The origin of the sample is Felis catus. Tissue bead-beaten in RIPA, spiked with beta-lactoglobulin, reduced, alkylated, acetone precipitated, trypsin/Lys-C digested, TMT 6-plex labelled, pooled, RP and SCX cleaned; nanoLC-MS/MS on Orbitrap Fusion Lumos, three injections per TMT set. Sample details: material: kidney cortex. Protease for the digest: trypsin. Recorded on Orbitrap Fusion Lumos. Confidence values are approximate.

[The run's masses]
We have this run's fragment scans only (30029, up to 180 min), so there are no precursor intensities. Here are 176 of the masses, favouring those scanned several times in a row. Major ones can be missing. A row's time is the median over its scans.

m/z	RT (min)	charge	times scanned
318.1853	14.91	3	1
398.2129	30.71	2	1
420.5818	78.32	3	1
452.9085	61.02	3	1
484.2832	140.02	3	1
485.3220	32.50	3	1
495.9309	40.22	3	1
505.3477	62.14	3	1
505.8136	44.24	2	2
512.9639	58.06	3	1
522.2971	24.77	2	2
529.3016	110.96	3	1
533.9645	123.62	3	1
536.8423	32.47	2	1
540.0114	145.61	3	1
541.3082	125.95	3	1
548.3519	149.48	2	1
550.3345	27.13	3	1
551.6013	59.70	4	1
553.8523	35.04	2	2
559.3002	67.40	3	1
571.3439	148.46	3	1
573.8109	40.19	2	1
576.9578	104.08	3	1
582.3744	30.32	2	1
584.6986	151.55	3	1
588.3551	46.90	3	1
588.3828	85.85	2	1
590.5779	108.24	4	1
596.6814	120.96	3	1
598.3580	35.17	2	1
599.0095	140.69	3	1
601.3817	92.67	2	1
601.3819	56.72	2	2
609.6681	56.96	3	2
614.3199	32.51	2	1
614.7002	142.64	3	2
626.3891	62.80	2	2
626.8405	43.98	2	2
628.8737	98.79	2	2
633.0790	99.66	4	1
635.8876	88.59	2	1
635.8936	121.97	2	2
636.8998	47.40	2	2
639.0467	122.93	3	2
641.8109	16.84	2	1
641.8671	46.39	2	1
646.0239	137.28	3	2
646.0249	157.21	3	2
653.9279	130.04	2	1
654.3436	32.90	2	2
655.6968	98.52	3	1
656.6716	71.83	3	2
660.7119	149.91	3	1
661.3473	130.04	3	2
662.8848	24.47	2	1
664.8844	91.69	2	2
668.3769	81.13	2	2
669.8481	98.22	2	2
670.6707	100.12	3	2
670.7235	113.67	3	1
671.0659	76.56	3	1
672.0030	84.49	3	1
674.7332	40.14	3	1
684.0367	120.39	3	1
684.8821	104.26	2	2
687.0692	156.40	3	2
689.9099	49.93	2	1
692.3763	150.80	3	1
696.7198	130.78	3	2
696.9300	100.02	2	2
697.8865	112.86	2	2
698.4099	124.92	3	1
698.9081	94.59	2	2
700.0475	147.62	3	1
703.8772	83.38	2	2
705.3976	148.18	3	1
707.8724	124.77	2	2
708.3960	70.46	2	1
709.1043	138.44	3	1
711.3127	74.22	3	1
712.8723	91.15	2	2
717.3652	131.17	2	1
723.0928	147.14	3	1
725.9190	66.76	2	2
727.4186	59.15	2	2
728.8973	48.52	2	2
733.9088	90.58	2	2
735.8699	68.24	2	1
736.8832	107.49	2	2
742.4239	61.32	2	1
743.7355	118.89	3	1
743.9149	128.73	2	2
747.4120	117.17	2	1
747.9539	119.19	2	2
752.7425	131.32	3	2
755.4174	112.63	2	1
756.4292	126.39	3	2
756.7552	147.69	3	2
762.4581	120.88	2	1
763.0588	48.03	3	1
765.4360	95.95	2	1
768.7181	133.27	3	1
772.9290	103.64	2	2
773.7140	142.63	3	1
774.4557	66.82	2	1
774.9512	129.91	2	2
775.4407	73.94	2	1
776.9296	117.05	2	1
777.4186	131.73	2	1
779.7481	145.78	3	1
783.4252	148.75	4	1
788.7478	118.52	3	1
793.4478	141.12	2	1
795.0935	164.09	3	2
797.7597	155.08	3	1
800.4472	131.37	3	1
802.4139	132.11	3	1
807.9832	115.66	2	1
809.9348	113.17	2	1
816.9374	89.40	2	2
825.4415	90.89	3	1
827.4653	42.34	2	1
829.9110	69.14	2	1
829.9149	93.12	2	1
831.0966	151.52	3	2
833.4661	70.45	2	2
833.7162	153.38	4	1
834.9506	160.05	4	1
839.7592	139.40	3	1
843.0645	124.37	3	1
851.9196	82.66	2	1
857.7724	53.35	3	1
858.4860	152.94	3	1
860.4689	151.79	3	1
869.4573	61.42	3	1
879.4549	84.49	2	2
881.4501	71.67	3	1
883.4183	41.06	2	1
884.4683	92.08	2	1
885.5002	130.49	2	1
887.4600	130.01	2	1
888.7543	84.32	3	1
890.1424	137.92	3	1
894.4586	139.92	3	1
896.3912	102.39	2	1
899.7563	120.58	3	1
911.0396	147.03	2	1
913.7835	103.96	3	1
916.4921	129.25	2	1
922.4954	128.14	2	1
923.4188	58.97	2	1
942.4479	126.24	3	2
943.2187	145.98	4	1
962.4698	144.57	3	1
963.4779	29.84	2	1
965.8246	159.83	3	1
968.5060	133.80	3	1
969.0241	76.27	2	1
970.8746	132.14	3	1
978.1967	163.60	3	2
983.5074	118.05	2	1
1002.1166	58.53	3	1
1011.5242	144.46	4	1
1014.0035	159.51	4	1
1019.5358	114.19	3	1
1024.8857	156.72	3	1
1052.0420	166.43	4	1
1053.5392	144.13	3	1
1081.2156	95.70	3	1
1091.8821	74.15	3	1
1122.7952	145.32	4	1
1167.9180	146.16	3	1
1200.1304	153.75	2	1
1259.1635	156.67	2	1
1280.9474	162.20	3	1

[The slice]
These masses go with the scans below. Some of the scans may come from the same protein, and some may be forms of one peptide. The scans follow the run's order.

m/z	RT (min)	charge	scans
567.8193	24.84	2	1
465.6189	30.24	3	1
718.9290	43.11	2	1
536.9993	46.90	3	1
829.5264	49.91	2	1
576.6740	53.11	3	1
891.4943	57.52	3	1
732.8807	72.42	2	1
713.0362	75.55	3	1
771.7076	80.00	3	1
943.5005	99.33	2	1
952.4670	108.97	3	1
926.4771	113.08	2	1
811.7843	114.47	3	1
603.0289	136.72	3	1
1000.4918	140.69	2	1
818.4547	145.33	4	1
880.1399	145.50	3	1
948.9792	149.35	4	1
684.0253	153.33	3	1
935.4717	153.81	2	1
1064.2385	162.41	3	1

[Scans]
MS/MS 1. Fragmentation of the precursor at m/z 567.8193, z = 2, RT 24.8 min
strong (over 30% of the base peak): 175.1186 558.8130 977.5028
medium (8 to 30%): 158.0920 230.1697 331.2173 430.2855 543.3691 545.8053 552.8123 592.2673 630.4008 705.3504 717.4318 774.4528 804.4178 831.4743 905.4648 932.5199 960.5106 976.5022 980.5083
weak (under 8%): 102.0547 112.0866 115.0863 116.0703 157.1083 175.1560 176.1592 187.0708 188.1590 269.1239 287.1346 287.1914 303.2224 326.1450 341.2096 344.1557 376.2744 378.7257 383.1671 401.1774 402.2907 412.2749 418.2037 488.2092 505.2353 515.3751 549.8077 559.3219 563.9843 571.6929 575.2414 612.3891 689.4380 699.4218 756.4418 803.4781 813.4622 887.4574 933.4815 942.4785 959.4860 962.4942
Sequences that fit: {"(+229.16)-TVLSSGGER": "99%"}
Source protein: MD-2-related lipid-recognition domain-containing protein (GM2A, A0ABI7ZVF6)
Peak identities: immonium E (102.0547), immonium R-NH3 (112.0866), y1-H2O (157.1083), y1-NH3 (158.0920), y1 (175.1186), internal GE (187.0708), cleaved tag (230.1697), y2-NH3 (287.1346), a1 (303.2224), b1 (331.2173), y3-NH3 (344.1557), y4-NH3 (401.1774), a2 (402.2907), b2-H2O (412.2749), y4 (418.2037), b2 (430.2855), y5-NH3 (488.2092), y5 (505.2353), a3 (515.3751), b3 (543.3691), precursor-H2O++ (558.8130), y6-NH3 (575.2414), y6 (592.2673), b4-H2O (612.3891), b4 (630.4008), a5 (689.4380), b5-H2O (699.4218), y7 (705.3504), b5 (717.4318), b6-H2O (756.4418), b6 (774.4528), a7 (803.4781), y8 (804.4178), b7-H2O (813.4622), b7 (831.4743), a8 (932.5199), b8 (960.5106)

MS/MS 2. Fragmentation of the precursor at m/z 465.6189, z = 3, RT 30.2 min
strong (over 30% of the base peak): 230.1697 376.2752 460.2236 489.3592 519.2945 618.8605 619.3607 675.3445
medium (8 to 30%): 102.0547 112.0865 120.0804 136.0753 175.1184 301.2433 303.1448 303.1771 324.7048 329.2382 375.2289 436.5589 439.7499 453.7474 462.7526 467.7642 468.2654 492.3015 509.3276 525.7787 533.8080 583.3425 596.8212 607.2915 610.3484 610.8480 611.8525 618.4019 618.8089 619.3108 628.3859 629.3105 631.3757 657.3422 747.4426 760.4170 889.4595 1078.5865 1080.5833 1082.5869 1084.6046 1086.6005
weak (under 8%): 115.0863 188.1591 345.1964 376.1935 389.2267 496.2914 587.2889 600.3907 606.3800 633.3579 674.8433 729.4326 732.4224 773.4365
Sequences that fit: {"(+229.16)-VYREELK(+229.16)": "99%"}
Source protein: Annexin (ANXA1, A0ABI7YAP7)
Peak identities: immonium E (102.0547), immonium R-NH3 (112.0865), immonium Y (136.0753), cleaved tag (230.1697), a1 (301.2433), b3++ (324.7048), b1 (329.2382), y1 (376.2752), b4++ (389.2267), b5++ (453.7474), y2 (489.3592), b2 (492.3015), y6++ (533.8080), y3-H2O (600.3907), y3 (618.4019), b3-NH3 (631.3757), y4-H2O (729.4326), y4 (747.4426), b4-NH3 (760.4170), b5-NH3 (889.4595)

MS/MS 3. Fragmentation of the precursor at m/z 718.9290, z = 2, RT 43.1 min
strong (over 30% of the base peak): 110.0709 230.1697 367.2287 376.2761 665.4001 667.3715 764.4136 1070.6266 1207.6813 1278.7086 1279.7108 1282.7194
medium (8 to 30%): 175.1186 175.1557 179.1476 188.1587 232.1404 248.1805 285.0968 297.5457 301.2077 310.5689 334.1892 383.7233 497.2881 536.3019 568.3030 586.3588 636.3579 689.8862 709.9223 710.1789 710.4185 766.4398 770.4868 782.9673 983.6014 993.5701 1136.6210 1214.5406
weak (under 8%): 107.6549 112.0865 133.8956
Sequences that fit: {"(+229.16)-HSNVVINLVGR": "99%"}
Source protein: NADH dehydrogenase [ubiquinone] 1 alpha subcomplex subunit 9, mitochondrial (NDUFA9, A0ABI7ZGA4)
Peak identities: immonium H (110.0709), immonium R-NH3 (112.0865), y1 (175.1186), cleaved tag (230.1697), y2 (232.1404), b1 (367.2287), b5++ (383.7233), b7++ (497.2881), b3 (568.3030), b4 (667.3715), precursor-H2O++ (709.9223), precursor-NH3++ (710.4185), b5 (766.4398), y7 (770.4868), y9 (983.6014), b7 (993.5701), y10 (1070.6266)

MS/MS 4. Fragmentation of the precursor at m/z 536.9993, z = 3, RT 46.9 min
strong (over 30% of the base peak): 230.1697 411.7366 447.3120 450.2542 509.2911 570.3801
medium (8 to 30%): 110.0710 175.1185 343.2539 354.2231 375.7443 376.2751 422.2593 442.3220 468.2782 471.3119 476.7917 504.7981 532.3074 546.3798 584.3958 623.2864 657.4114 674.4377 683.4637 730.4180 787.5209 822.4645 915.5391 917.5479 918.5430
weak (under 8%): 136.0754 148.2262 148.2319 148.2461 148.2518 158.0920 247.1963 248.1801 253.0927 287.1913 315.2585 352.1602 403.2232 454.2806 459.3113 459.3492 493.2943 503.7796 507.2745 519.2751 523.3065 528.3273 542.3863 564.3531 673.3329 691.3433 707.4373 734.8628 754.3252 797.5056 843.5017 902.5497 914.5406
Sequences that fit: {"(+229.16)-LVQHDLQVAK(+229.16)": "99%"}
Source protein: Coiled-coil domain-containing protein (CCDC50, A0ABI7YYP6)
Peak identities: immonium H (110.0710), cleaved tag (230.1697), internal HD (253.0927), a1 (315.2585), b1 (343.2539), b4++ (354.2231), y1 (376.2751), b5-NH3++ (403.2232), b5++ (411.7366), b2 (442.3220), y2 (447.3120), b6++ (468.2782), b7-H2O++ (523.3065), b7++ (532.3074), a3 (542.3863), y3 (546.3798), b3 (570.3801), y4-NH3 (657.4114), y4 (674.4377), b4 (707.4373), y5 (787.5209), b5 (822.4645), y6 (902.5497)

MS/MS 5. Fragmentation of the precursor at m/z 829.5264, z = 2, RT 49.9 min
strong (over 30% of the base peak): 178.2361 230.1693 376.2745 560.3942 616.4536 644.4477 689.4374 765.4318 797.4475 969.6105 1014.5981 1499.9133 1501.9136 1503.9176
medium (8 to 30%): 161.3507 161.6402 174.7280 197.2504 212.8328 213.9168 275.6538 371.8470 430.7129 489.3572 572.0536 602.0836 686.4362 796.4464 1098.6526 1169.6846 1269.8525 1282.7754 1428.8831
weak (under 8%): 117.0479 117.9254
Sequences that fit: {"(+229.16)-GK(+229.16)PLDEALK(+229.16)": "99%"}
Source protein: Annexin (ANXA1, A0ABI7YAP7)
Peak identities: cleaved tag (230.1693), y1 (376.2745), y2 (489.3572), y3 (560.3942), a2 (616.4536), b2 (644.4477), y8++ (686.4362), y4 (689.4374), b5 (969.6105), y7 (1014.5981), b6 (1098.6526), b7 (1169.6846), b8 (1282.7754)

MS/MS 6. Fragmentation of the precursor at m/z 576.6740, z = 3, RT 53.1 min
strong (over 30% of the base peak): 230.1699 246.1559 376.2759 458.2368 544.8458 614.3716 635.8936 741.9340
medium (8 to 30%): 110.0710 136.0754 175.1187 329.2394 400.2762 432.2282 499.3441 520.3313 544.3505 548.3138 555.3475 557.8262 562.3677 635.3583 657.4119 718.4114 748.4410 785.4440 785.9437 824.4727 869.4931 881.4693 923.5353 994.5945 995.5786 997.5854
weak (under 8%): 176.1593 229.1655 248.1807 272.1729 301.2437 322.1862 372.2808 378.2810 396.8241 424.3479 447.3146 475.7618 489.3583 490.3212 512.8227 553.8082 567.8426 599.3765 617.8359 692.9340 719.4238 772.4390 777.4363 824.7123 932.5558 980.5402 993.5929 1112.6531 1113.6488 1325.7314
Sequences that fit: {"(+229.16)-GIVN(+0.98)AIK(+229.16)DPDAR": "98%"}
Source protein: NADH dehydrogenase [ubiquinone] 1 alpha subcomplex subunit 9, mitochondrial (NDUFA9, A0ABI7ZGA4)
Peak identities: y1 (175.1187), cleaved tag (230.1699), y2 (246.1559), a2 (372.2808), b2 (400.2762), y4 (458.2368), b3 (499.3441), y8++ (557.8262), b4 (614.3716), b8++ (635.8936), internal N(+0.98)AIK(+229.16) (657.4119), b10++ (741.9340)

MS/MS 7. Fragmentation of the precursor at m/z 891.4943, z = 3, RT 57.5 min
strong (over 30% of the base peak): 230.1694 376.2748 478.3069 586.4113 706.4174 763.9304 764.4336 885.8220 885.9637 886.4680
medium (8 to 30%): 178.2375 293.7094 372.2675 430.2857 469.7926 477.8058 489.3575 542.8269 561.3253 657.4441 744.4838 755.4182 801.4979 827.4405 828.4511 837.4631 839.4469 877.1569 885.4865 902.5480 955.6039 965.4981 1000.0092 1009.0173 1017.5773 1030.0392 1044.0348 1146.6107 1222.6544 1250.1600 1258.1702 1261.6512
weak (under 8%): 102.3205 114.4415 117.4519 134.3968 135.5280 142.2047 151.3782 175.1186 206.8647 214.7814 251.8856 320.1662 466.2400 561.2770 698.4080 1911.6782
Sequences that fit: {"(+229.16)-RK(+229.16)PDEVLDDEDTGSAPLK(+229.16)": "99%"}
Source protein: Ig-like domain-containing protein (A0ABI8AF47)
Peak identities: cleaved tag (230.1694), y3++ (293.7094), b2++ (372.2675), y1 (376.2748), b4-NH3++ (469.7926), b4++ (478.3069), y2 (489.3575), b5++ (542.8269), y3 (586.4113), y4 (657.4441), b8++ (706.4174), y5 (744.4838), b9-NH3++ (755.4182), b9++ (763.9304), b9++ 13C (764.4336), y6 (801.4979), b10++ (828.4511), precursor-H2O+++ (885.4865), precursor-NH3+++ (885.8220), b11++ (885.9637), b11++ 13C (886.4680), y7 (902.5480), b4 (955.6039), b14-NH3++ (1000.0092), y8 (1017.5773), b15++ (1044.0348), y9 (1146.6107), y10 (1261.6512)

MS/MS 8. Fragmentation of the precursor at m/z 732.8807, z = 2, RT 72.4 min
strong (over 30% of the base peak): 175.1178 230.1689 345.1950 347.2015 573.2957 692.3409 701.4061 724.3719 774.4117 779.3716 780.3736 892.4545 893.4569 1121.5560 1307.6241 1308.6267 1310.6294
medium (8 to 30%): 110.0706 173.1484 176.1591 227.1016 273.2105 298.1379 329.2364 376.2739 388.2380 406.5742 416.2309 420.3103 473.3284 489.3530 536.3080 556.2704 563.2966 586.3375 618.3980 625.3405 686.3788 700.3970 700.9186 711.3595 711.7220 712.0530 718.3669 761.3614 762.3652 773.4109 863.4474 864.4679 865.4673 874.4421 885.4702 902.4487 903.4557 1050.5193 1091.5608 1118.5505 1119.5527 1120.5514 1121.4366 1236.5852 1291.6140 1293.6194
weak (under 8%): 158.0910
Sequences that fit: {"(+229.16)-DAFESIPEATR": "99%"}
Source protein: Apolipoprotein C-I (APOC1, P0DM82)
Peak identities: y1-NH3 (158.0910), y1 (175.1178), cleaved tag (230.1689), internal PEA (298.1379), b1 (345.1950), y3 (347.2015), a2 (388.2380), b2 (416.2309), y5-NH3 (556.2704), b3 (563.2966), y5 (573.2957), y6 (686.3788), b4 (692.3409), b5-H2O (761.3614), y7 (773.4109), b5 (779.3716), b6-H2O (874.4421), b6 (892.4545), y8 (902.4487), b8 (1118.5505), y10 (1120.5514)

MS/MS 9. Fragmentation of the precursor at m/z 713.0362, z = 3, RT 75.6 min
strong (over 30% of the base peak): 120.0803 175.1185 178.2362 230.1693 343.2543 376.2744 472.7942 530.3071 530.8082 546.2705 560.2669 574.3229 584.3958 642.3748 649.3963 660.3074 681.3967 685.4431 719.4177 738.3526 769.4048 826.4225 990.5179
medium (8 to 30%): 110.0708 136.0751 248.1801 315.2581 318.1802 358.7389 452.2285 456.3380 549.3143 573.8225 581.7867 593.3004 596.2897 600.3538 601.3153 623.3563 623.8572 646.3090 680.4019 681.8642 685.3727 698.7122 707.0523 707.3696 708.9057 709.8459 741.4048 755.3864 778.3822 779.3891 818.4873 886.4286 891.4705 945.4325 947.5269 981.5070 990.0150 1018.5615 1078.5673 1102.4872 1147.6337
Sequences that fit: {"(+229.16)-EREQMSEAEVGIFVQR": "99%"}
Source protein: Enoyl-CoA hydratase domain containing 2 (ECHDC2, A0ABI7ZC36)
Peak identities: immonium F (120.0803), y1 (175.1185), cleaved tag (230.1693), internal GIF (318.1802), b5++ (452.2285), y4 (549.3143), b7++ (560.2669), b9++ (660.3074), b10++ (709.8459), y6 (719.4177), b11++ (738.3526), b4-NH3 (755.3864), y7 (818.4873), b5-NH3 (886.4286), y8 (947.5269), y9 (1018.5615)

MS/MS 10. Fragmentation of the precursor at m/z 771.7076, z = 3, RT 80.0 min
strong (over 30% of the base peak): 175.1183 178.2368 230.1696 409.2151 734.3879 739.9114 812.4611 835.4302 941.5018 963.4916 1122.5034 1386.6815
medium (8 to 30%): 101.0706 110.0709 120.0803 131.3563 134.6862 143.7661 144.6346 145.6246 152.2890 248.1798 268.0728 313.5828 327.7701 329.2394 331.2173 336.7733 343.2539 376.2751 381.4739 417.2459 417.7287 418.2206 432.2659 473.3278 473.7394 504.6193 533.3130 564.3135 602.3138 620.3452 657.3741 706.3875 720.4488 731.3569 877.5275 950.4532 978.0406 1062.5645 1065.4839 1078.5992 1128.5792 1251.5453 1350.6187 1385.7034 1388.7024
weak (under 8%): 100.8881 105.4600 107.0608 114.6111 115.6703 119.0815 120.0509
Sequences that fit: {"(+229.16)-TTTSNTQVEGDDEAAFLER": "99%"}
Source protein: Caldesmon 1 (CALD1, A0ABI7WW06)
Peak identities: immonium Q (101.0706), immonium F (120.0803), y1 (175.1183), cleaved tag (230.1696), b1 (331.2173), y7-H2O++ (409.2151), y3 (417.2459), y7++ (418.2206), b2 (432.2659), b3 (533.3130), y4 (564.3135), b4 (620.3452), y6 (706.3875), b5 (734.3879), b6 (835.4302), y8 (950.4532), b7 (963.4916), b8 (1062.5645), y9 (1065.4839), y10 (1122.5034), y11 (1251.5453), y12 (1350.6187)

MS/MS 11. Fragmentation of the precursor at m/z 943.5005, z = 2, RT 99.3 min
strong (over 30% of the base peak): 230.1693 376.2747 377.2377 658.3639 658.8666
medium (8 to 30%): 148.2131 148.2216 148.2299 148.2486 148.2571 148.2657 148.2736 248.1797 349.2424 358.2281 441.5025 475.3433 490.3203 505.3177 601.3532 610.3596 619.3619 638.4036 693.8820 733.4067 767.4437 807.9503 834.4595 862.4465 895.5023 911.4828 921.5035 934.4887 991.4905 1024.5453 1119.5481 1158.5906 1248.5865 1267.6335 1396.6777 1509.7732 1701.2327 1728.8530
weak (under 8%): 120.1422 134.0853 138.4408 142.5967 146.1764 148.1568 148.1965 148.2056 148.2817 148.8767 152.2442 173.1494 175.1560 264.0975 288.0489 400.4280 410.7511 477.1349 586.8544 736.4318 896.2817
Sequences that fit: {"(+229.16)-FIENEEQEYVK(+229.16)": "99%"}
Source protein: Annexin (ANXA1, A0ABI7YAP7)
Peak identities: cleaved tag (230.1693), a1 (349.2424), y1 (376.2747), b1 (377.2377), y2 (475.3433), b2 (490.3203), b3-H2O (601.3532), b3 (619.3619), y3 (638.4036), b4 (733.4067), y4 (767.4437), b5 (862.4465), y5 (895.5023), precursor-H2O++ (934.4887), b6 (991.4905), y6 (1024.5453), b7 (1119.5481), b8 (1248.5865), y8 (1267.6335), y9 (1396.6777), y10 (1509.7732)

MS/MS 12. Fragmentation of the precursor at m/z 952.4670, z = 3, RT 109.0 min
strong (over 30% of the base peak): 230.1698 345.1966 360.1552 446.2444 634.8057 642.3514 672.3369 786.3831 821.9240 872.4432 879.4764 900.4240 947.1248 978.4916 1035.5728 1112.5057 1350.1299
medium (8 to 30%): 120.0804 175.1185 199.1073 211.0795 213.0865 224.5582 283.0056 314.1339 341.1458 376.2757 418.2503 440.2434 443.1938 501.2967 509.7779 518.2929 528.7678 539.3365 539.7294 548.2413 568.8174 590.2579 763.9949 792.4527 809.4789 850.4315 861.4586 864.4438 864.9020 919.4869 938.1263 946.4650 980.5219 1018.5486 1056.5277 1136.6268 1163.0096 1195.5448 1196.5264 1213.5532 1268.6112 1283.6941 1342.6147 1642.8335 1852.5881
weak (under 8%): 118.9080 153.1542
Sequences that fit: {"(+229.16)-DTPENNPDTPFDFTPENYK(+229.16)R": "99%"}
Source protein: NADH dehydrogenase [ubiquinone] flavoprotein 2, mitochondrial (NDUFV2, A0ABI7WAG3)
Peak identities: immonium F (120.0804), y1 (175.1185), internal TP (199.1073), internal PD (213.0865), cleaved tag (230.1698), internal PDT (314.1339), internal PEN (341.1458), b1 (345.1966), internal PFD (360.1552), a2 (418.2503), b2 (446.2444), y6-NH3++ (509.7779), y6++ (518.2929), y7++ (568.8174), y8++ (642.3514), b4 (672.3369), b5 (786.3831), y4-NH3 (792.4527), y4 (809.4789), y11++ (821.9240), y12++ (872.4432), b6 (900.4240), precursor-H2O+++ (946.4650), y14++ (978.4916), y6-NH3 (1018.5486), y6 (1035.5728), b8 (1112.5057), y7 (1136.6268), b9-H2O (1195.5448), b9-NH3 (1196.5264), b9 (1213.5532), y8 (1283.6941), y11 (1642.8335)

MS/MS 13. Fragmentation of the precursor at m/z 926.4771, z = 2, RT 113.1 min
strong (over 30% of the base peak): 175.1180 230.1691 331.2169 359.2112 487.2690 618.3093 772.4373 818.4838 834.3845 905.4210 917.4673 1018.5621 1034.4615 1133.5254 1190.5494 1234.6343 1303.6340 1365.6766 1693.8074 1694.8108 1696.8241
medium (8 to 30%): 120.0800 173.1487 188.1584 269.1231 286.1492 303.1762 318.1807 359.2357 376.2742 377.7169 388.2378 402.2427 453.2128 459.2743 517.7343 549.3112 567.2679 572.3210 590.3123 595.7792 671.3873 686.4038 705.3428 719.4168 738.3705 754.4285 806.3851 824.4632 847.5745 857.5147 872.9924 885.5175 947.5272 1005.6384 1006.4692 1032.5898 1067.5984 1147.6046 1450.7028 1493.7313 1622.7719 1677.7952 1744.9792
Against scan 9, the neutral mass is about 285.15 Da lighter. The peaks in common include scan 9's y1, y4, y6, y7, y8 and y9.
Sequences that fit: {"(+229.16)-EQMSEAEVGIFVQR": "99%"}
Source protein: Enoyl-CoA hydratase domain containing 2 (ECHDC2, A0ABI7ZC36)
Peak identities: immonium F (120.0800), y1 (175.1180), cleaved tag (230.1691), y2-NH3 (286.1492), y2 (303.1762), internal GIF (318.1807), a1 (331.2169), b1 (359.2112), y3 (402.2427), a2 (459.2743), b2 (487.2690), y4 (549.3112), a3 (590.3123), b3 (618.3093), b4 (705.3428), y6 (719.4168), y13-H2O++ (738.3705), a5 (806.3851), y7 (818.4838), b5 (834.3845), b6 (905.4210), precursor-H2O++ (917.4673), y8 (947.5272), a7 (1006.4692), y9 (1018.5621), b7 (1034.4615), b8 (1133.5254), y10 (1147.6046), b9 (1190.5494), y11 (1234.6343), b10 (1303.6340), y12 (1365.6766), b11 (1450.7028), y13 (1493.7313)

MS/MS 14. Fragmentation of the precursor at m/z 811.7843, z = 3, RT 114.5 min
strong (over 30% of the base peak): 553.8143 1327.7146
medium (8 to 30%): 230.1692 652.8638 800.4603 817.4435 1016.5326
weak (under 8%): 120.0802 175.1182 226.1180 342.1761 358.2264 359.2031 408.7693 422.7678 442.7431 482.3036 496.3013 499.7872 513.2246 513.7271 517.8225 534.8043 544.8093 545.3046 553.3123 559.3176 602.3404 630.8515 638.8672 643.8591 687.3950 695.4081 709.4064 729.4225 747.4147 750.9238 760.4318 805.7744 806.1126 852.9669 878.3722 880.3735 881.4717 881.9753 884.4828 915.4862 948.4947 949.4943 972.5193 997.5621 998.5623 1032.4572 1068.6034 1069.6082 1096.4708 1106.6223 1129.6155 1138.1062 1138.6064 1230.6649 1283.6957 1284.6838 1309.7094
Sequences that fit: {"(+229.16)-QK(+229.16)EFDPTITDAGLSLPSR": "99%"}
Source protein: Caldesmon 1 (CALD1, A0ABI7WW06)
Peak identities: immonium F (120.0802), y1 (175.1182), cleaved tag (230.1692), y3-NH3 (342.1761), b1 (358.2264), y3 (359.2031), b3++ (422.7678), b4++ (496.3013), b5-H2O++ (544.8093), b5-NH3++ (545.3046), b5++ (553.8143), y5 (559.3176), b6++ (602.3404), b7-H2O++ (643.8591), b7++ (652.8638), b8++ (709.4064), y7 (729.4225), b9-H2O++ (750.9238), y8 (800.4603), precursor-H2O+++ (805.7744), precursor-NH3+++ (806.1126), b10++ (817.4435), b11++ (852.9669), b12++ (881.4717), b12++ 13C (881.9753), y9 (915.4862), b14-H2O++ (972.5193), y10 (1016.5326), b5 (1106.6223), y11 (1129.6155), y12 (1230.6649), y13-H2O (1309.7094), y13 (1327.7146)

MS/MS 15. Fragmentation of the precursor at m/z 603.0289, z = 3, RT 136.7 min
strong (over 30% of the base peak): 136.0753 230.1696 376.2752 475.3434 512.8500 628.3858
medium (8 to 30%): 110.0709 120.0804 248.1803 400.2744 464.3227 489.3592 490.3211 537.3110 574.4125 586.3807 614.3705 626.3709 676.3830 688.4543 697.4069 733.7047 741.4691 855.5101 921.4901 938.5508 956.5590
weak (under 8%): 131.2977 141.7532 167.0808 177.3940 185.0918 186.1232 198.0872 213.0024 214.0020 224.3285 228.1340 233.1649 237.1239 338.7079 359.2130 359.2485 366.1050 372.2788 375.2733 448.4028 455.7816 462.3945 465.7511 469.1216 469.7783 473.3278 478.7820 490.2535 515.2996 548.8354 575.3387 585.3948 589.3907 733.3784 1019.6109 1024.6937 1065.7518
Sequences that fit: {"(+229.16)-GILDLNTYNVVK(+229.16)": "99%"}
Source protein: Phosphoinositide phospholipase C (PLCG2, A0ABI7WHM1)
Peak identities: immonium Y (136.0753), internal LN (228.1340), cleaved tag (230.1696), y1-NH3 (359.2485), a2 (372.2788), y1 (376.2752), b2 (400.2744), y2 (475.3434), y3 (574.4125), b4 (628.3858), y4 (688.4543), b5 (741.4691), b6 (855.5101), b7-H2O (938.5508), b7 (956.5590)

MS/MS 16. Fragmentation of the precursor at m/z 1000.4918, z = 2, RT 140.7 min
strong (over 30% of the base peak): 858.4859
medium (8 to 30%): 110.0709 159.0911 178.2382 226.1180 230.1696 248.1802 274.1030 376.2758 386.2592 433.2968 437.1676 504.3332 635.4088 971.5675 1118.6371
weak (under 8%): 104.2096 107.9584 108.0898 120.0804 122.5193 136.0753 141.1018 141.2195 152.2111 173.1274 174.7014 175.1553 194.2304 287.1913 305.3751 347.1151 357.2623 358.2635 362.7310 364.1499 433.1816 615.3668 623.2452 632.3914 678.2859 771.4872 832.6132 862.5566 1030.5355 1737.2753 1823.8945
Sequences that fit: {"SGEYWC(+57.02)VFLPEQAGK(+229.16)": "99%"}
Source protein: Ig-like domain-containing protein (A0ABI8AF47)
Peak identities: immonium F (120.0804), immonium Y (136.0753), immonium W (159.0911), cleaved tag (230.1696), b3 (274.1030), internal WC(+57.02) (347.1151), y1-H2O (358.2635), y1 (376.2758), y2 (433.2968), b4 (437.1676), y3 (504.3332), y4-NH3 (615.3668), b5 (623.2452), y4 (632.3914), y6 (858.4859), y7 (971.5675), y8 (1118.6371)

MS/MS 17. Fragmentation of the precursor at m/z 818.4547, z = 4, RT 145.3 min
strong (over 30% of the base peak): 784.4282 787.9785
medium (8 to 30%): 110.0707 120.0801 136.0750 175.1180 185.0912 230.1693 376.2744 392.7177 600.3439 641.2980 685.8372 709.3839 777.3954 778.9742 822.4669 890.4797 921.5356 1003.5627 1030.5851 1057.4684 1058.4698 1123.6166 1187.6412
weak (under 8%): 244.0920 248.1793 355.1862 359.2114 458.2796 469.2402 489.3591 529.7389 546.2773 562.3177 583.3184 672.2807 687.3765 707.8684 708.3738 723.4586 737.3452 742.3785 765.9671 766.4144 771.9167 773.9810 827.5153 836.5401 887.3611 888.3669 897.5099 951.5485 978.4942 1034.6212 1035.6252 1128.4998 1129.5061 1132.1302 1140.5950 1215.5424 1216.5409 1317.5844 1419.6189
Sequences that fit: {"(+229.16)-EVFGDLLLTK(+229.16)PTEASADQLPSPSQLR": "99%"}
Source protein: Phosphoinositide phospholipase C (PLCG2, A0ABI7WHM1)
Peak identities: immonium F (120.0801), y1 (175.1180), internal PS (185.0912), cleaved tag (230.1693), internal DQ (244.0920), b1 (359.2114), y7++ (392.7177), b2 (458.2796), y5-NH3 (583.3184), y5 (600.3439), y6 (687.3765), y7-H2O (766.4144), b5 (777.3954), b10-H2O++ (778.9742), y7 (784.4282), b10++ (787.9785), b6 (890.4797), y8 (897.5099), b13++ (951.5485), b7 (1003.5627), b15++ (1030.5851), b17++ (1123.6166), y10 (1140.5950), b18++ (1187.6412)

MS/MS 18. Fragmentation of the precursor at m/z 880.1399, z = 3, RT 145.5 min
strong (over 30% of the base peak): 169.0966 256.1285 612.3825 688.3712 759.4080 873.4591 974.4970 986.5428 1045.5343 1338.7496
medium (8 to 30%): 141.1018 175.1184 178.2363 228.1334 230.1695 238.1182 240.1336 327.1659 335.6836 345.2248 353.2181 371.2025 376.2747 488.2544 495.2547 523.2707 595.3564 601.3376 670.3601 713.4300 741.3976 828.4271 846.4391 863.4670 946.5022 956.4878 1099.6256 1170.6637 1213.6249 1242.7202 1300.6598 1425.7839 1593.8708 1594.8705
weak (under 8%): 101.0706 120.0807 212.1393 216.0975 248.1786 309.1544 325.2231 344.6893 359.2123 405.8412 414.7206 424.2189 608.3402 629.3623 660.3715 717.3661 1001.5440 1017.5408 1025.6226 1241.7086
Sequences that fit: {"(+229.16)-EELSASQAPASPAALLC(+57.02)TPGLGLR": "99%"}
Source protein: Major facilitator superfamily (MFS) profile domain-containing protein (SLC22A12, A0ABI7ZDX3)
Peak identities: immonium Q (101.0706), internal AP-CO (141.1018), internal AP (169.0966), y1 (175.1184), internal SQ (216.0975), internal GLG (228.1334), cleaved tag (230.1695), internal PAS-H2O (238.1182), internal APA (240.1336), internal PAS (256.1285), internal APAS (327.1659), y3 (345.2248), internal PAAL (353.2181), b1 (359.2123), internal PASPA (424.2189), b2 (488.2544), internal PASPAA (495.2547), y6-NH3 (595.3564), b3 (601.3376), y6 (612.3825), a4 (660.3715), b4-H2O (670.3601), b4 (688.3712), y7 (713.4300), b5-H2O (741.3976), b5 (759.4080), b6-H2O (828.4271), b6 (846.4391), y8 (873.4591), a7 (946.5022), b7-H2O (956.4878), b7 (974.4970), y9 (986.5428), a8 (1017.5408), b8 (1045.5343), y10 (1099.6256), y11 (1170.6637), b10 (1213.6249), y12 (1241.7086), y12 13C (1242.7202), b11 (1300.6598), y13 (1338.7496), y14 (1425.7839), y16 (1593.8708), y16 13C (1594.8705)

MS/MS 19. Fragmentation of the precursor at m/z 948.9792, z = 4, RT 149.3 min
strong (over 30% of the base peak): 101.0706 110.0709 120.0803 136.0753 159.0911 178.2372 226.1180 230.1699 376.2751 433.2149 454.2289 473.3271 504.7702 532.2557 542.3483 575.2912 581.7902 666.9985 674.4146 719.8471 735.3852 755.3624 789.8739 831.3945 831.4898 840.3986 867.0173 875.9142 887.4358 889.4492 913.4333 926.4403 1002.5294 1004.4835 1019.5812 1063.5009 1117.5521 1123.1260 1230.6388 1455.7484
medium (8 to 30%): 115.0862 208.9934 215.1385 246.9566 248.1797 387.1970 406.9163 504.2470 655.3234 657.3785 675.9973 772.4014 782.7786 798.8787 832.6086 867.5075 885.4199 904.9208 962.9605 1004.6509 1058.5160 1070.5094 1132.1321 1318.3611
Sequences that fit: {"(+229.16)-YAGEFEHVFEASTAGVTLQAPQLDINTVAAGGGSR": "99%"}
Source protein: 5-oxoprolinase, ATP-hydrolysing (OPLAH, A0ABI7VT47)
Peak identities: immonium Q (101.0706), immonium H (110.0709), immonium F (120.0803), immonium Y (136.0753), internal TL (215.1385), internal PQ (226.1180), cleaved tag (230.1699), y5 (433.2149), internal PQLD (454.2289), y6 (504.2470), b7++ (532.2557), y7 (575.2912), b8++ (581.7902), b9++ (655.3234), b10++ (719.8471), b11++ (755.3624), b12-H2O++ (789.8739), b12++ (798.8787), b13-H2O++ (840.3986), b14-H2O++ (875.9142), y10 (889.4492), b15++ (913.4333), b6 (926.4403), b16++ (962.9605), y11 (1002.5294), b17-H2O++ (1004.4835), b7 (1063.5009), y12 (1117.5521), y13 (1230.6388), y15 (1455.7484)

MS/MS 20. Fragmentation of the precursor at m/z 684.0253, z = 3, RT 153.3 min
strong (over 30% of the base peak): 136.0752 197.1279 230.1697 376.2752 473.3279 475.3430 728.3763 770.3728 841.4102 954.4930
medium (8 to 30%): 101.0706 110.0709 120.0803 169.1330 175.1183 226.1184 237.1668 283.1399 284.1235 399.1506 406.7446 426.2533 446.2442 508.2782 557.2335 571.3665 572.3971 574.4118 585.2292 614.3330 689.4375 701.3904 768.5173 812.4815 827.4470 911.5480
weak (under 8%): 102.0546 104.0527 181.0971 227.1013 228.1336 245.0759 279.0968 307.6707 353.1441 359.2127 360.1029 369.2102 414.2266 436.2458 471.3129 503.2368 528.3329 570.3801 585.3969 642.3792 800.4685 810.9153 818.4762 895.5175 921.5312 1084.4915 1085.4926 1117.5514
Sequences that fit: {"(+229.16)-MFFDALYDEDVVK(+229.16)": "99%"}
Source protein: Eukaryotic translation initiation factor 4 gamma 1 (EIF4G1, A0ABI7YJP0)
Peak identities: immonium E (102.0546), immonium M (104.0527), immonium F (120.0803), immonium Y (136.0752), cleaved tag (230.1697), internal DED (360.1029), y1 (376.2752), y2 (475.3430), b2 (508.2782), y3 (574.4118), y4 (689.4375), b4 (770.3728), y5-H2O (800.4685), y5 (818.4762), b5 (841.4102), b6 (954.4930), b7 (1117.5514)

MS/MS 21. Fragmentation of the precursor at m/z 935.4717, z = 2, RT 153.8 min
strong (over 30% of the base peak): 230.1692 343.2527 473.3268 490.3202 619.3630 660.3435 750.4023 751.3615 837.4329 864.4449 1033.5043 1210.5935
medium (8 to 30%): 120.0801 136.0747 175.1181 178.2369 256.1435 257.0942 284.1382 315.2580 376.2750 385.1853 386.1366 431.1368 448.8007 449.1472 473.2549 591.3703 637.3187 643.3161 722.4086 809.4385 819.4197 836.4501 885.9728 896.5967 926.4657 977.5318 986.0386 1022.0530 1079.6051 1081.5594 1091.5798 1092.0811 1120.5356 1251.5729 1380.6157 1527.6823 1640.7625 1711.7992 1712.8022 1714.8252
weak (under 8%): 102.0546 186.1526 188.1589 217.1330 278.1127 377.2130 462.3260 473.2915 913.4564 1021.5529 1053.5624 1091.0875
Sequences that fit: {"(+229.16)-LFEMSPFEPWTTR": "99%"}
Source protein: NADH dehydrogenase [ubiquinone] 1 alpha subcomplex subunit 9, mitochondrial (NDUFA9, A0ABI7ZGA4)
Peak identities: immonium E (102.0546), immonium F (120.0801), y1 (175.1181), cleaved tag (230.1692), internal PW-CO (256.1435), internal PW (284.1382), a1 (315.2580), b1 (343.2527), y3 (377.2130), internal PWT (385.1853), a2 (462.3260), b2 (490.3202), a3 (591.3703), b3 (619.3630), y5-NH3 (643.3161), y5 (660.3435), a4 (722.4086), b4 (750.4023), a5 (809.4385), b5-H2O (819.4197), b5 (837.4329), precursor-H2O++ (926.4657), y8 (1033.5043), a7 (1053.5624), b7 (1081.5594), y9 (1120.5356), b8 (1210.5935), y10 (1251.5729), y11 (1380.6157), y12 (1527.6823)

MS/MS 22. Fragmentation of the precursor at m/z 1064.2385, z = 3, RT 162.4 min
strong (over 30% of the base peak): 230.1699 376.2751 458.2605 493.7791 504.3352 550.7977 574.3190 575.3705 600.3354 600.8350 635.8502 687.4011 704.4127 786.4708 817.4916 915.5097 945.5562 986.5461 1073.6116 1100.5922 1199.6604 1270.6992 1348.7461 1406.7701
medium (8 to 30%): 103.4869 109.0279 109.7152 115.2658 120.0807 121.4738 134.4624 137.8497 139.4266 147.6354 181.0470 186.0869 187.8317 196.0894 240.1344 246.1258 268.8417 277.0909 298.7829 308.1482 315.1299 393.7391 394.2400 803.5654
Sequences that fit: {"(+229.16)-AWSIVEANVAC(+57.02)LELGFQQGALEAQK(+229.16)": "99%"}
Source protein: Acrosin (CFI, A0ABI7ZBP8)
Peak identities: immonium F (120.0807), internal AN (186.0869), cleaved tag (230.1699), internal EAN (315.1299), y1 (376.2751), y2 (504.3352), b3 (574.3190), y3 (575.3705), b4 (687.4011), y4 (704.4127), b5 (786.4708), y5 (817.4916), b6 (915.5097), y7 (945.5562), b7 (986.5461), y8 (1073.6116), b8 (1100.5922), b9 (1199.6604), b10 (1270.6992), y10 (1348.7461)

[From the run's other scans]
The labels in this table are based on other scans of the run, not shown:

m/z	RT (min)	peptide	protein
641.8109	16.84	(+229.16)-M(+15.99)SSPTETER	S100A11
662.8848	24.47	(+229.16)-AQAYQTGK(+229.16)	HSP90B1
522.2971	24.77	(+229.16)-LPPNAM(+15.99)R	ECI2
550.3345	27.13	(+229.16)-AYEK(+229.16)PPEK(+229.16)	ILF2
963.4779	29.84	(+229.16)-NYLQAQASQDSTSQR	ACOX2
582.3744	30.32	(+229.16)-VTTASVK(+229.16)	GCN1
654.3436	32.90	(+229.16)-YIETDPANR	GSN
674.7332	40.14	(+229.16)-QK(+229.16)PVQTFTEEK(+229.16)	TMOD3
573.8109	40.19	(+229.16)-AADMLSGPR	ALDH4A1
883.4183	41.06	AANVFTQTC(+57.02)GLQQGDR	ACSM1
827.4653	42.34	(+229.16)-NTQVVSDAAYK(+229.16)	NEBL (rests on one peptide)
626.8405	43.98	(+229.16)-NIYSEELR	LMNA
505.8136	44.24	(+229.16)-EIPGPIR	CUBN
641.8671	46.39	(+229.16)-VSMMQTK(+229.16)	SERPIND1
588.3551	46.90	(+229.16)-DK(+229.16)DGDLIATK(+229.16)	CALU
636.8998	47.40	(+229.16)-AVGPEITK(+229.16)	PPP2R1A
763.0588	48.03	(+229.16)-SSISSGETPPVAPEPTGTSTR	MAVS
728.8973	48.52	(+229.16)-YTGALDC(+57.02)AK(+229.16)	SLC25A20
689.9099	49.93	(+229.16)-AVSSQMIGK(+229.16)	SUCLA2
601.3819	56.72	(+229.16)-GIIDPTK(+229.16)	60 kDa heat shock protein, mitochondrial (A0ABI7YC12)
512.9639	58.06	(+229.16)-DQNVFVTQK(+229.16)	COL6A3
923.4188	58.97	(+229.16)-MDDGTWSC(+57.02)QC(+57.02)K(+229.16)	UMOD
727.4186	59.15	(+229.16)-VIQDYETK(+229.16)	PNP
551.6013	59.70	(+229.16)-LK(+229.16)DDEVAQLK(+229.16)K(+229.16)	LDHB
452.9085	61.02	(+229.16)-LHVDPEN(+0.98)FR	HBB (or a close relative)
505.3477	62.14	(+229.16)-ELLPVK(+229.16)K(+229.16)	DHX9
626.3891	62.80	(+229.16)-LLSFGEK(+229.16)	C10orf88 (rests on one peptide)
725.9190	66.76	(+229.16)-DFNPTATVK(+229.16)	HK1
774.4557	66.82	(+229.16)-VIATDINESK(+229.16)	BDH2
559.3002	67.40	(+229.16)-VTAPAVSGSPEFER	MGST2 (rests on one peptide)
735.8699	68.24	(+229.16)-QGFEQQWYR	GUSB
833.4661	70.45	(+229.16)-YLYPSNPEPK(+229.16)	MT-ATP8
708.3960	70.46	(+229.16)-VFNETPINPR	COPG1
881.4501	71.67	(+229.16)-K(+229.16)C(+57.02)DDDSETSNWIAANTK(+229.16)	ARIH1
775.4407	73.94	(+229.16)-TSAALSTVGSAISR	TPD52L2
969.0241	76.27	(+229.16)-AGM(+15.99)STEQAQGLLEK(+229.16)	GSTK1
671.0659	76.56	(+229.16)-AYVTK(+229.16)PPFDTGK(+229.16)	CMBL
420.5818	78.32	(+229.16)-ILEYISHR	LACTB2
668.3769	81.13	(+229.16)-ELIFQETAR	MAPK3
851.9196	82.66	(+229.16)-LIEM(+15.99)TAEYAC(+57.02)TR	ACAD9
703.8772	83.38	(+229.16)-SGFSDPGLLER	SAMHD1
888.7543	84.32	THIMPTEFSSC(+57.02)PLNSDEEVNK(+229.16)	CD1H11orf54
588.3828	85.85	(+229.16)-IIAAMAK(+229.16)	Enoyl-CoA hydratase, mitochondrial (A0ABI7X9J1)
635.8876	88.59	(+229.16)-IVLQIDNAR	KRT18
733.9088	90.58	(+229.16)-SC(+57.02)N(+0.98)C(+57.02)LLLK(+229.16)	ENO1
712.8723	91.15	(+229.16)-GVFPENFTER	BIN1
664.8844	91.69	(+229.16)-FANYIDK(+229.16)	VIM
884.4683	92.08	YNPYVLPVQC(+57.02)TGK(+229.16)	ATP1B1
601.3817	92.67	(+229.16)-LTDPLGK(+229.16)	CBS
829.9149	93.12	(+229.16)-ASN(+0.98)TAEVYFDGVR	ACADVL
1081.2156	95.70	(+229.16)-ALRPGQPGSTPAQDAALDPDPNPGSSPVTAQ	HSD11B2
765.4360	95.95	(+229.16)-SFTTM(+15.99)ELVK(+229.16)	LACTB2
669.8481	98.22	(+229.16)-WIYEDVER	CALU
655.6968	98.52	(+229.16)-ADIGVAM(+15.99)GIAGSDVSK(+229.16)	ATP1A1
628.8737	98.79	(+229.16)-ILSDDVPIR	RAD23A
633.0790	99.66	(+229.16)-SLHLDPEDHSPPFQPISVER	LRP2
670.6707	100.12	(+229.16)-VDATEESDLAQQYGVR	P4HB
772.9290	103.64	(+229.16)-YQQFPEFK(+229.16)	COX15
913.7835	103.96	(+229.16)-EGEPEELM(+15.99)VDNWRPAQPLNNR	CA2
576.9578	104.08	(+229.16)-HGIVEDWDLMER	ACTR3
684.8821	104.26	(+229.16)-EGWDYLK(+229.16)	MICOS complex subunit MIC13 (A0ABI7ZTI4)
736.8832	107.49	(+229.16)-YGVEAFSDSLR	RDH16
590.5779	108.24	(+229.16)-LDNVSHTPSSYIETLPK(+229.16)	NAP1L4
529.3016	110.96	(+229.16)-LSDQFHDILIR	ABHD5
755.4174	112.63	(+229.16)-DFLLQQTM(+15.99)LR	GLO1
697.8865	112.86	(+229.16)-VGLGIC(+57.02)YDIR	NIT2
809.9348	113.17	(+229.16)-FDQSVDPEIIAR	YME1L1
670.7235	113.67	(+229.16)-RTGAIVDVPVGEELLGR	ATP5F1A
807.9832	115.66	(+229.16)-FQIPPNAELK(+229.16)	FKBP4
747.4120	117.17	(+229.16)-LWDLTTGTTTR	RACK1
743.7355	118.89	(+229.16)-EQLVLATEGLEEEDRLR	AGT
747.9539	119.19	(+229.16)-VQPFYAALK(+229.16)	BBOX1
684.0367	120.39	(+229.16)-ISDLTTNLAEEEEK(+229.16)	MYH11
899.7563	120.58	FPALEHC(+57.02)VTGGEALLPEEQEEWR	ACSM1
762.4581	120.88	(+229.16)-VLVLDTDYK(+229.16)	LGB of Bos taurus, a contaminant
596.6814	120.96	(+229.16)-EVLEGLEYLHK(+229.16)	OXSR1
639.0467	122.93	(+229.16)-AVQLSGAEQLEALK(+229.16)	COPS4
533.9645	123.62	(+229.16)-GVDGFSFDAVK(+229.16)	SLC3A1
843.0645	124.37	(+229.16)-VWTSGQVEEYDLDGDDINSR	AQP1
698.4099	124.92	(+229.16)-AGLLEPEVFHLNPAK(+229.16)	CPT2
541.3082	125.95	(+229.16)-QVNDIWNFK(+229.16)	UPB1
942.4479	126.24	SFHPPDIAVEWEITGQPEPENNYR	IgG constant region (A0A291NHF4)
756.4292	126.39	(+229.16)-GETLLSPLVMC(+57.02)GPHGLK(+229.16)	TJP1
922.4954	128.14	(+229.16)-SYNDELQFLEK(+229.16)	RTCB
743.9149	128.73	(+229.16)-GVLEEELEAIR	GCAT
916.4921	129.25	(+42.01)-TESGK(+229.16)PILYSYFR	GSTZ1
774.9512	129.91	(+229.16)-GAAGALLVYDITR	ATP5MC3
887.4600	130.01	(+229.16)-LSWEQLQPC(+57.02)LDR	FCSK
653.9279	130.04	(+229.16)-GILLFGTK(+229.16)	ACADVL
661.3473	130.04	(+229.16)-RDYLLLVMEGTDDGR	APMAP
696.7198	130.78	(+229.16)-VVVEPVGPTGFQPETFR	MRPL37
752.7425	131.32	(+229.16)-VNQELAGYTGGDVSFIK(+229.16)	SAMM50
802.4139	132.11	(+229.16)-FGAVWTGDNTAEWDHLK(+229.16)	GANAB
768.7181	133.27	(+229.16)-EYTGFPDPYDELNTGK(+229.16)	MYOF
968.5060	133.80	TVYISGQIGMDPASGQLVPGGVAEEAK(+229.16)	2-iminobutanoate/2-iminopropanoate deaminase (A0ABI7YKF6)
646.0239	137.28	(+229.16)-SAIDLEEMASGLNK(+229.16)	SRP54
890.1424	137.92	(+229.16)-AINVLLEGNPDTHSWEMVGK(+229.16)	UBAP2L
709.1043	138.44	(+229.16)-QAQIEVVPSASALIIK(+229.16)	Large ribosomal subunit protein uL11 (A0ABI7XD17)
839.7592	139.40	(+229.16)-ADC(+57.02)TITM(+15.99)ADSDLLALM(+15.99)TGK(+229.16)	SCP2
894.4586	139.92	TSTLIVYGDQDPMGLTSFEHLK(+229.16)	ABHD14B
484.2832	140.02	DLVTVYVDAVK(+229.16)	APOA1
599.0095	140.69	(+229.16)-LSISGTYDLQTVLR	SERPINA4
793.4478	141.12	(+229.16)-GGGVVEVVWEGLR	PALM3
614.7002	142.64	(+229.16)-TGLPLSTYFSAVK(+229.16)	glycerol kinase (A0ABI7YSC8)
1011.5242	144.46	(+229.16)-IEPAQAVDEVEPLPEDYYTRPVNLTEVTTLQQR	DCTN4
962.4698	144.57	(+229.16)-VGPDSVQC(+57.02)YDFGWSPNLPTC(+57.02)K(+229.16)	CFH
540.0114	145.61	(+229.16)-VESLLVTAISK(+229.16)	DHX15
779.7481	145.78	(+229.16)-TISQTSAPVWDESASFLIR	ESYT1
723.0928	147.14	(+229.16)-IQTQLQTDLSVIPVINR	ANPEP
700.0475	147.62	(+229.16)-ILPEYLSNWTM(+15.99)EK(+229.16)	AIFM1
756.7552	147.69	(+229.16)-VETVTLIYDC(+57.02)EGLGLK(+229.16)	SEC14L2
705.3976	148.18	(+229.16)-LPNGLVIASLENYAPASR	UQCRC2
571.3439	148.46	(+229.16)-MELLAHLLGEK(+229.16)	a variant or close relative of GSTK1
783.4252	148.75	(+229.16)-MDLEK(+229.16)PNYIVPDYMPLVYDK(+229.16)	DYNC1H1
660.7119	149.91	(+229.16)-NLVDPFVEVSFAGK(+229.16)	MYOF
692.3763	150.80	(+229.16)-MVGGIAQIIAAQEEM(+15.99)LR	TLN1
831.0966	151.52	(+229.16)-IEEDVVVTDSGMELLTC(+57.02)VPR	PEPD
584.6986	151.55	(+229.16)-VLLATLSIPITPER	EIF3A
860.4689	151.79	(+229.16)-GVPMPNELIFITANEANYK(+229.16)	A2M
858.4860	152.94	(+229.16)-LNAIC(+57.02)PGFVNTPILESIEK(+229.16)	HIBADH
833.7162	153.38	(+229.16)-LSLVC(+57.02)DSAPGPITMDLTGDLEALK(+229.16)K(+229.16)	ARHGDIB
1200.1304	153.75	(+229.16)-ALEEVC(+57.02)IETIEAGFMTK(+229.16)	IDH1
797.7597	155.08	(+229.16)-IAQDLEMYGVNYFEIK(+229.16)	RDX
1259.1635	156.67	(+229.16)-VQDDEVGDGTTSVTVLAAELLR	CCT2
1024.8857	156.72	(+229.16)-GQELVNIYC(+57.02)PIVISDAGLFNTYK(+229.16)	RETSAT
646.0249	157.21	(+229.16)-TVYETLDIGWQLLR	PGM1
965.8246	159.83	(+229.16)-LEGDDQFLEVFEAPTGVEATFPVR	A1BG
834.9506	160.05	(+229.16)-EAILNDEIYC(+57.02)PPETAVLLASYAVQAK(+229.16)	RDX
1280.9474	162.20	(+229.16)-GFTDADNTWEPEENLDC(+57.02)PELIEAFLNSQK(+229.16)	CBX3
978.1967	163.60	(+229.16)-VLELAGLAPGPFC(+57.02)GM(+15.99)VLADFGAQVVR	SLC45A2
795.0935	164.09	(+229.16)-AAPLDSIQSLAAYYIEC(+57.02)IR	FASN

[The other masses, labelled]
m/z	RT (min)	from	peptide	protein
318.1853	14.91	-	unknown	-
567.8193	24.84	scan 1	(+229.16)-TVLSSGGER	GM2A
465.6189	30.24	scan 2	(+229.16)-VYREELK(+229.16)	ANXA1
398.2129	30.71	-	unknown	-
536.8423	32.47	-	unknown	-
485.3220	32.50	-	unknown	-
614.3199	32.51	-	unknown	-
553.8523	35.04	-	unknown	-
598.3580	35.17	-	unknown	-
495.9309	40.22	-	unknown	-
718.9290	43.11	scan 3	(+229.16)-HSNVVINLVGR	NDUFA9
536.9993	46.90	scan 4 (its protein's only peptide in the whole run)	(+229.16)-LVQHDLQVAK(+229.16)	CCDC50 (rests on one peptide)
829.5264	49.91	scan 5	(+229.16)-GK(+229.16)PLDEALK(+229.16)	ANXA1
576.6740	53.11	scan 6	(+229.16)-GIVN(+0.98)AIK(+229.16)DPDAR	NDUFA9
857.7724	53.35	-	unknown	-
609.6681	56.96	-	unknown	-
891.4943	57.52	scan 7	(+229.16)-RK(+229.16)PDEVLDDEDTGSAPLK(+229.16)	Ig-like domain-containing protein (A0ABI8AF47)
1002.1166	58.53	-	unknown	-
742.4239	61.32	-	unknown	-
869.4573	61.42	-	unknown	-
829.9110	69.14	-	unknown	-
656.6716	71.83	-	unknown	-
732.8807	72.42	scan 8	(+229.16)-DAFESIPEATR	APOC1
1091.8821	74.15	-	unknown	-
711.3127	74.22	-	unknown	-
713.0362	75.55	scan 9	(+229.16)-EREQMSEAEVGIFVQR	ECHDC2
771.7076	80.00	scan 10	(+229.16)-TTTSNTQVEGDDEAAFLER	CALD1
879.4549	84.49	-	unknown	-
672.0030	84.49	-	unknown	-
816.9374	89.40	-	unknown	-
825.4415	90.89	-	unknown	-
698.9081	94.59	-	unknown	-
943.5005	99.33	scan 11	(+229.16)-FIENEEQEYVK(+229.16)	ANXA1
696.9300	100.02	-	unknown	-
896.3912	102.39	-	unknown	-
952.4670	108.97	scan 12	(+229.16)-DTPENNPDTPFDFTPENYK(+229.16)R	NDUFV2
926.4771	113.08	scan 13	(+229.16)-EQMSEAEVGIFVQR	ECHDC2
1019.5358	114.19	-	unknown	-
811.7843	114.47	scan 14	(+229.16)-QK(+229.16)EFDPTITDAGLSLPSR	CALD1
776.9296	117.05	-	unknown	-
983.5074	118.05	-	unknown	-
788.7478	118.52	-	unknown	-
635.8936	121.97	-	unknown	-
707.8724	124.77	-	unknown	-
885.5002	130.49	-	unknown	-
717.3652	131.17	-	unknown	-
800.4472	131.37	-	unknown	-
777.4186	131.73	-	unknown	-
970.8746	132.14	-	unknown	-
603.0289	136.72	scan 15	(+229.16)-GILDLNTYNVVK(+229.16)	PLCG2
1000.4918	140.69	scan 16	SGEYWC(+57.02)VFLPEQAGK(+229.16)	Ig-like domain-containing protein (A0ABI8AF47)
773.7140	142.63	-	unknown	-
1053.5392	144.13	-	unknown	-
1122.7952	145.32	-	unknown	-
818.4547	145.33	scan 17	(+229.16)-EVFGDLLLTK(+229.16)PTEASADQLPSPSQLR	PLCG2
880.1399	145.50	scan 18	(+229.16)-EELSASQAPASPAALLC(+57.02)TPGLGLR	SLC22A12
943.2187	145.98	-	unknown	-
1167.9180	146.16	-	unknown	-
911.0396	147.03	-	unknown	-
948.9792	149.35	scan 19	(+229.16)-YAGEFEHVFEASTAGVTLQAPQLDINTVAAGGGSR	OPLAH
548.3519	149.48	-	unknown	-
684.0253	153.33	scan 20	(+229.16)-MFFDALYDEDVVK(+229.16)	EIF4G1
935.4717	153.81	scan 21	(+229.16)-LFEMSPFEPWTTR	NDUFA9
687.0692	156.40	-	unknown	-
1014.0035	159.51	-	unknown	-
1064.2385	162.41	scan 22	(+229.16)-AWSIVEANVAC(+57.02)LELGFQQGALEAQK(+229.16)	CFI
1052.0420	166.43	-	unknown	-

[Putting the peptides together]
- Scans 2, 5 and 11: 3 peptides of Annexin (ANXA1, A0ABI7YAP7). These scans cover residues 32-42, 108-116 and 174-180 of its 364 residues.
- Scans 3, 6 and 21: 3 peptides of NADH dehydrogenase [ubiquinone] 1 alpha subcomplex subunit 9, mitochondrial (NDUFA9, A0ABI7ZGA4). These scans cover residues 128-138, 254-265 and 310-322 of its 383 residues.
- Scans 7 and 16: 2 peptides of Ig-like domain-containing protein (A0ABI8AF47). These scans cover residues 131-145 and 282-299 of its 317 residues.
- Scans 9 and 13: 2 peptides of Enoyl-CoA hydratase domain containing 2 (ECHDC2, A0ABI7ZC36). These scans cover residues 102-117 of its 297 residues.
- Scans 10 and 14: 2 peptides of Caldesmon 1 (CALD1, A0ABI7WW06). These scans cover residues 81-99 and 118-135 of its 786 residues.
- Scans 15 and 17: 2 peptides of Phosphoinositide phospholipase C (PLCG2, A0ABI7WHM1). These scans cover residues 500-525 and 928-939 of its 1342 residues.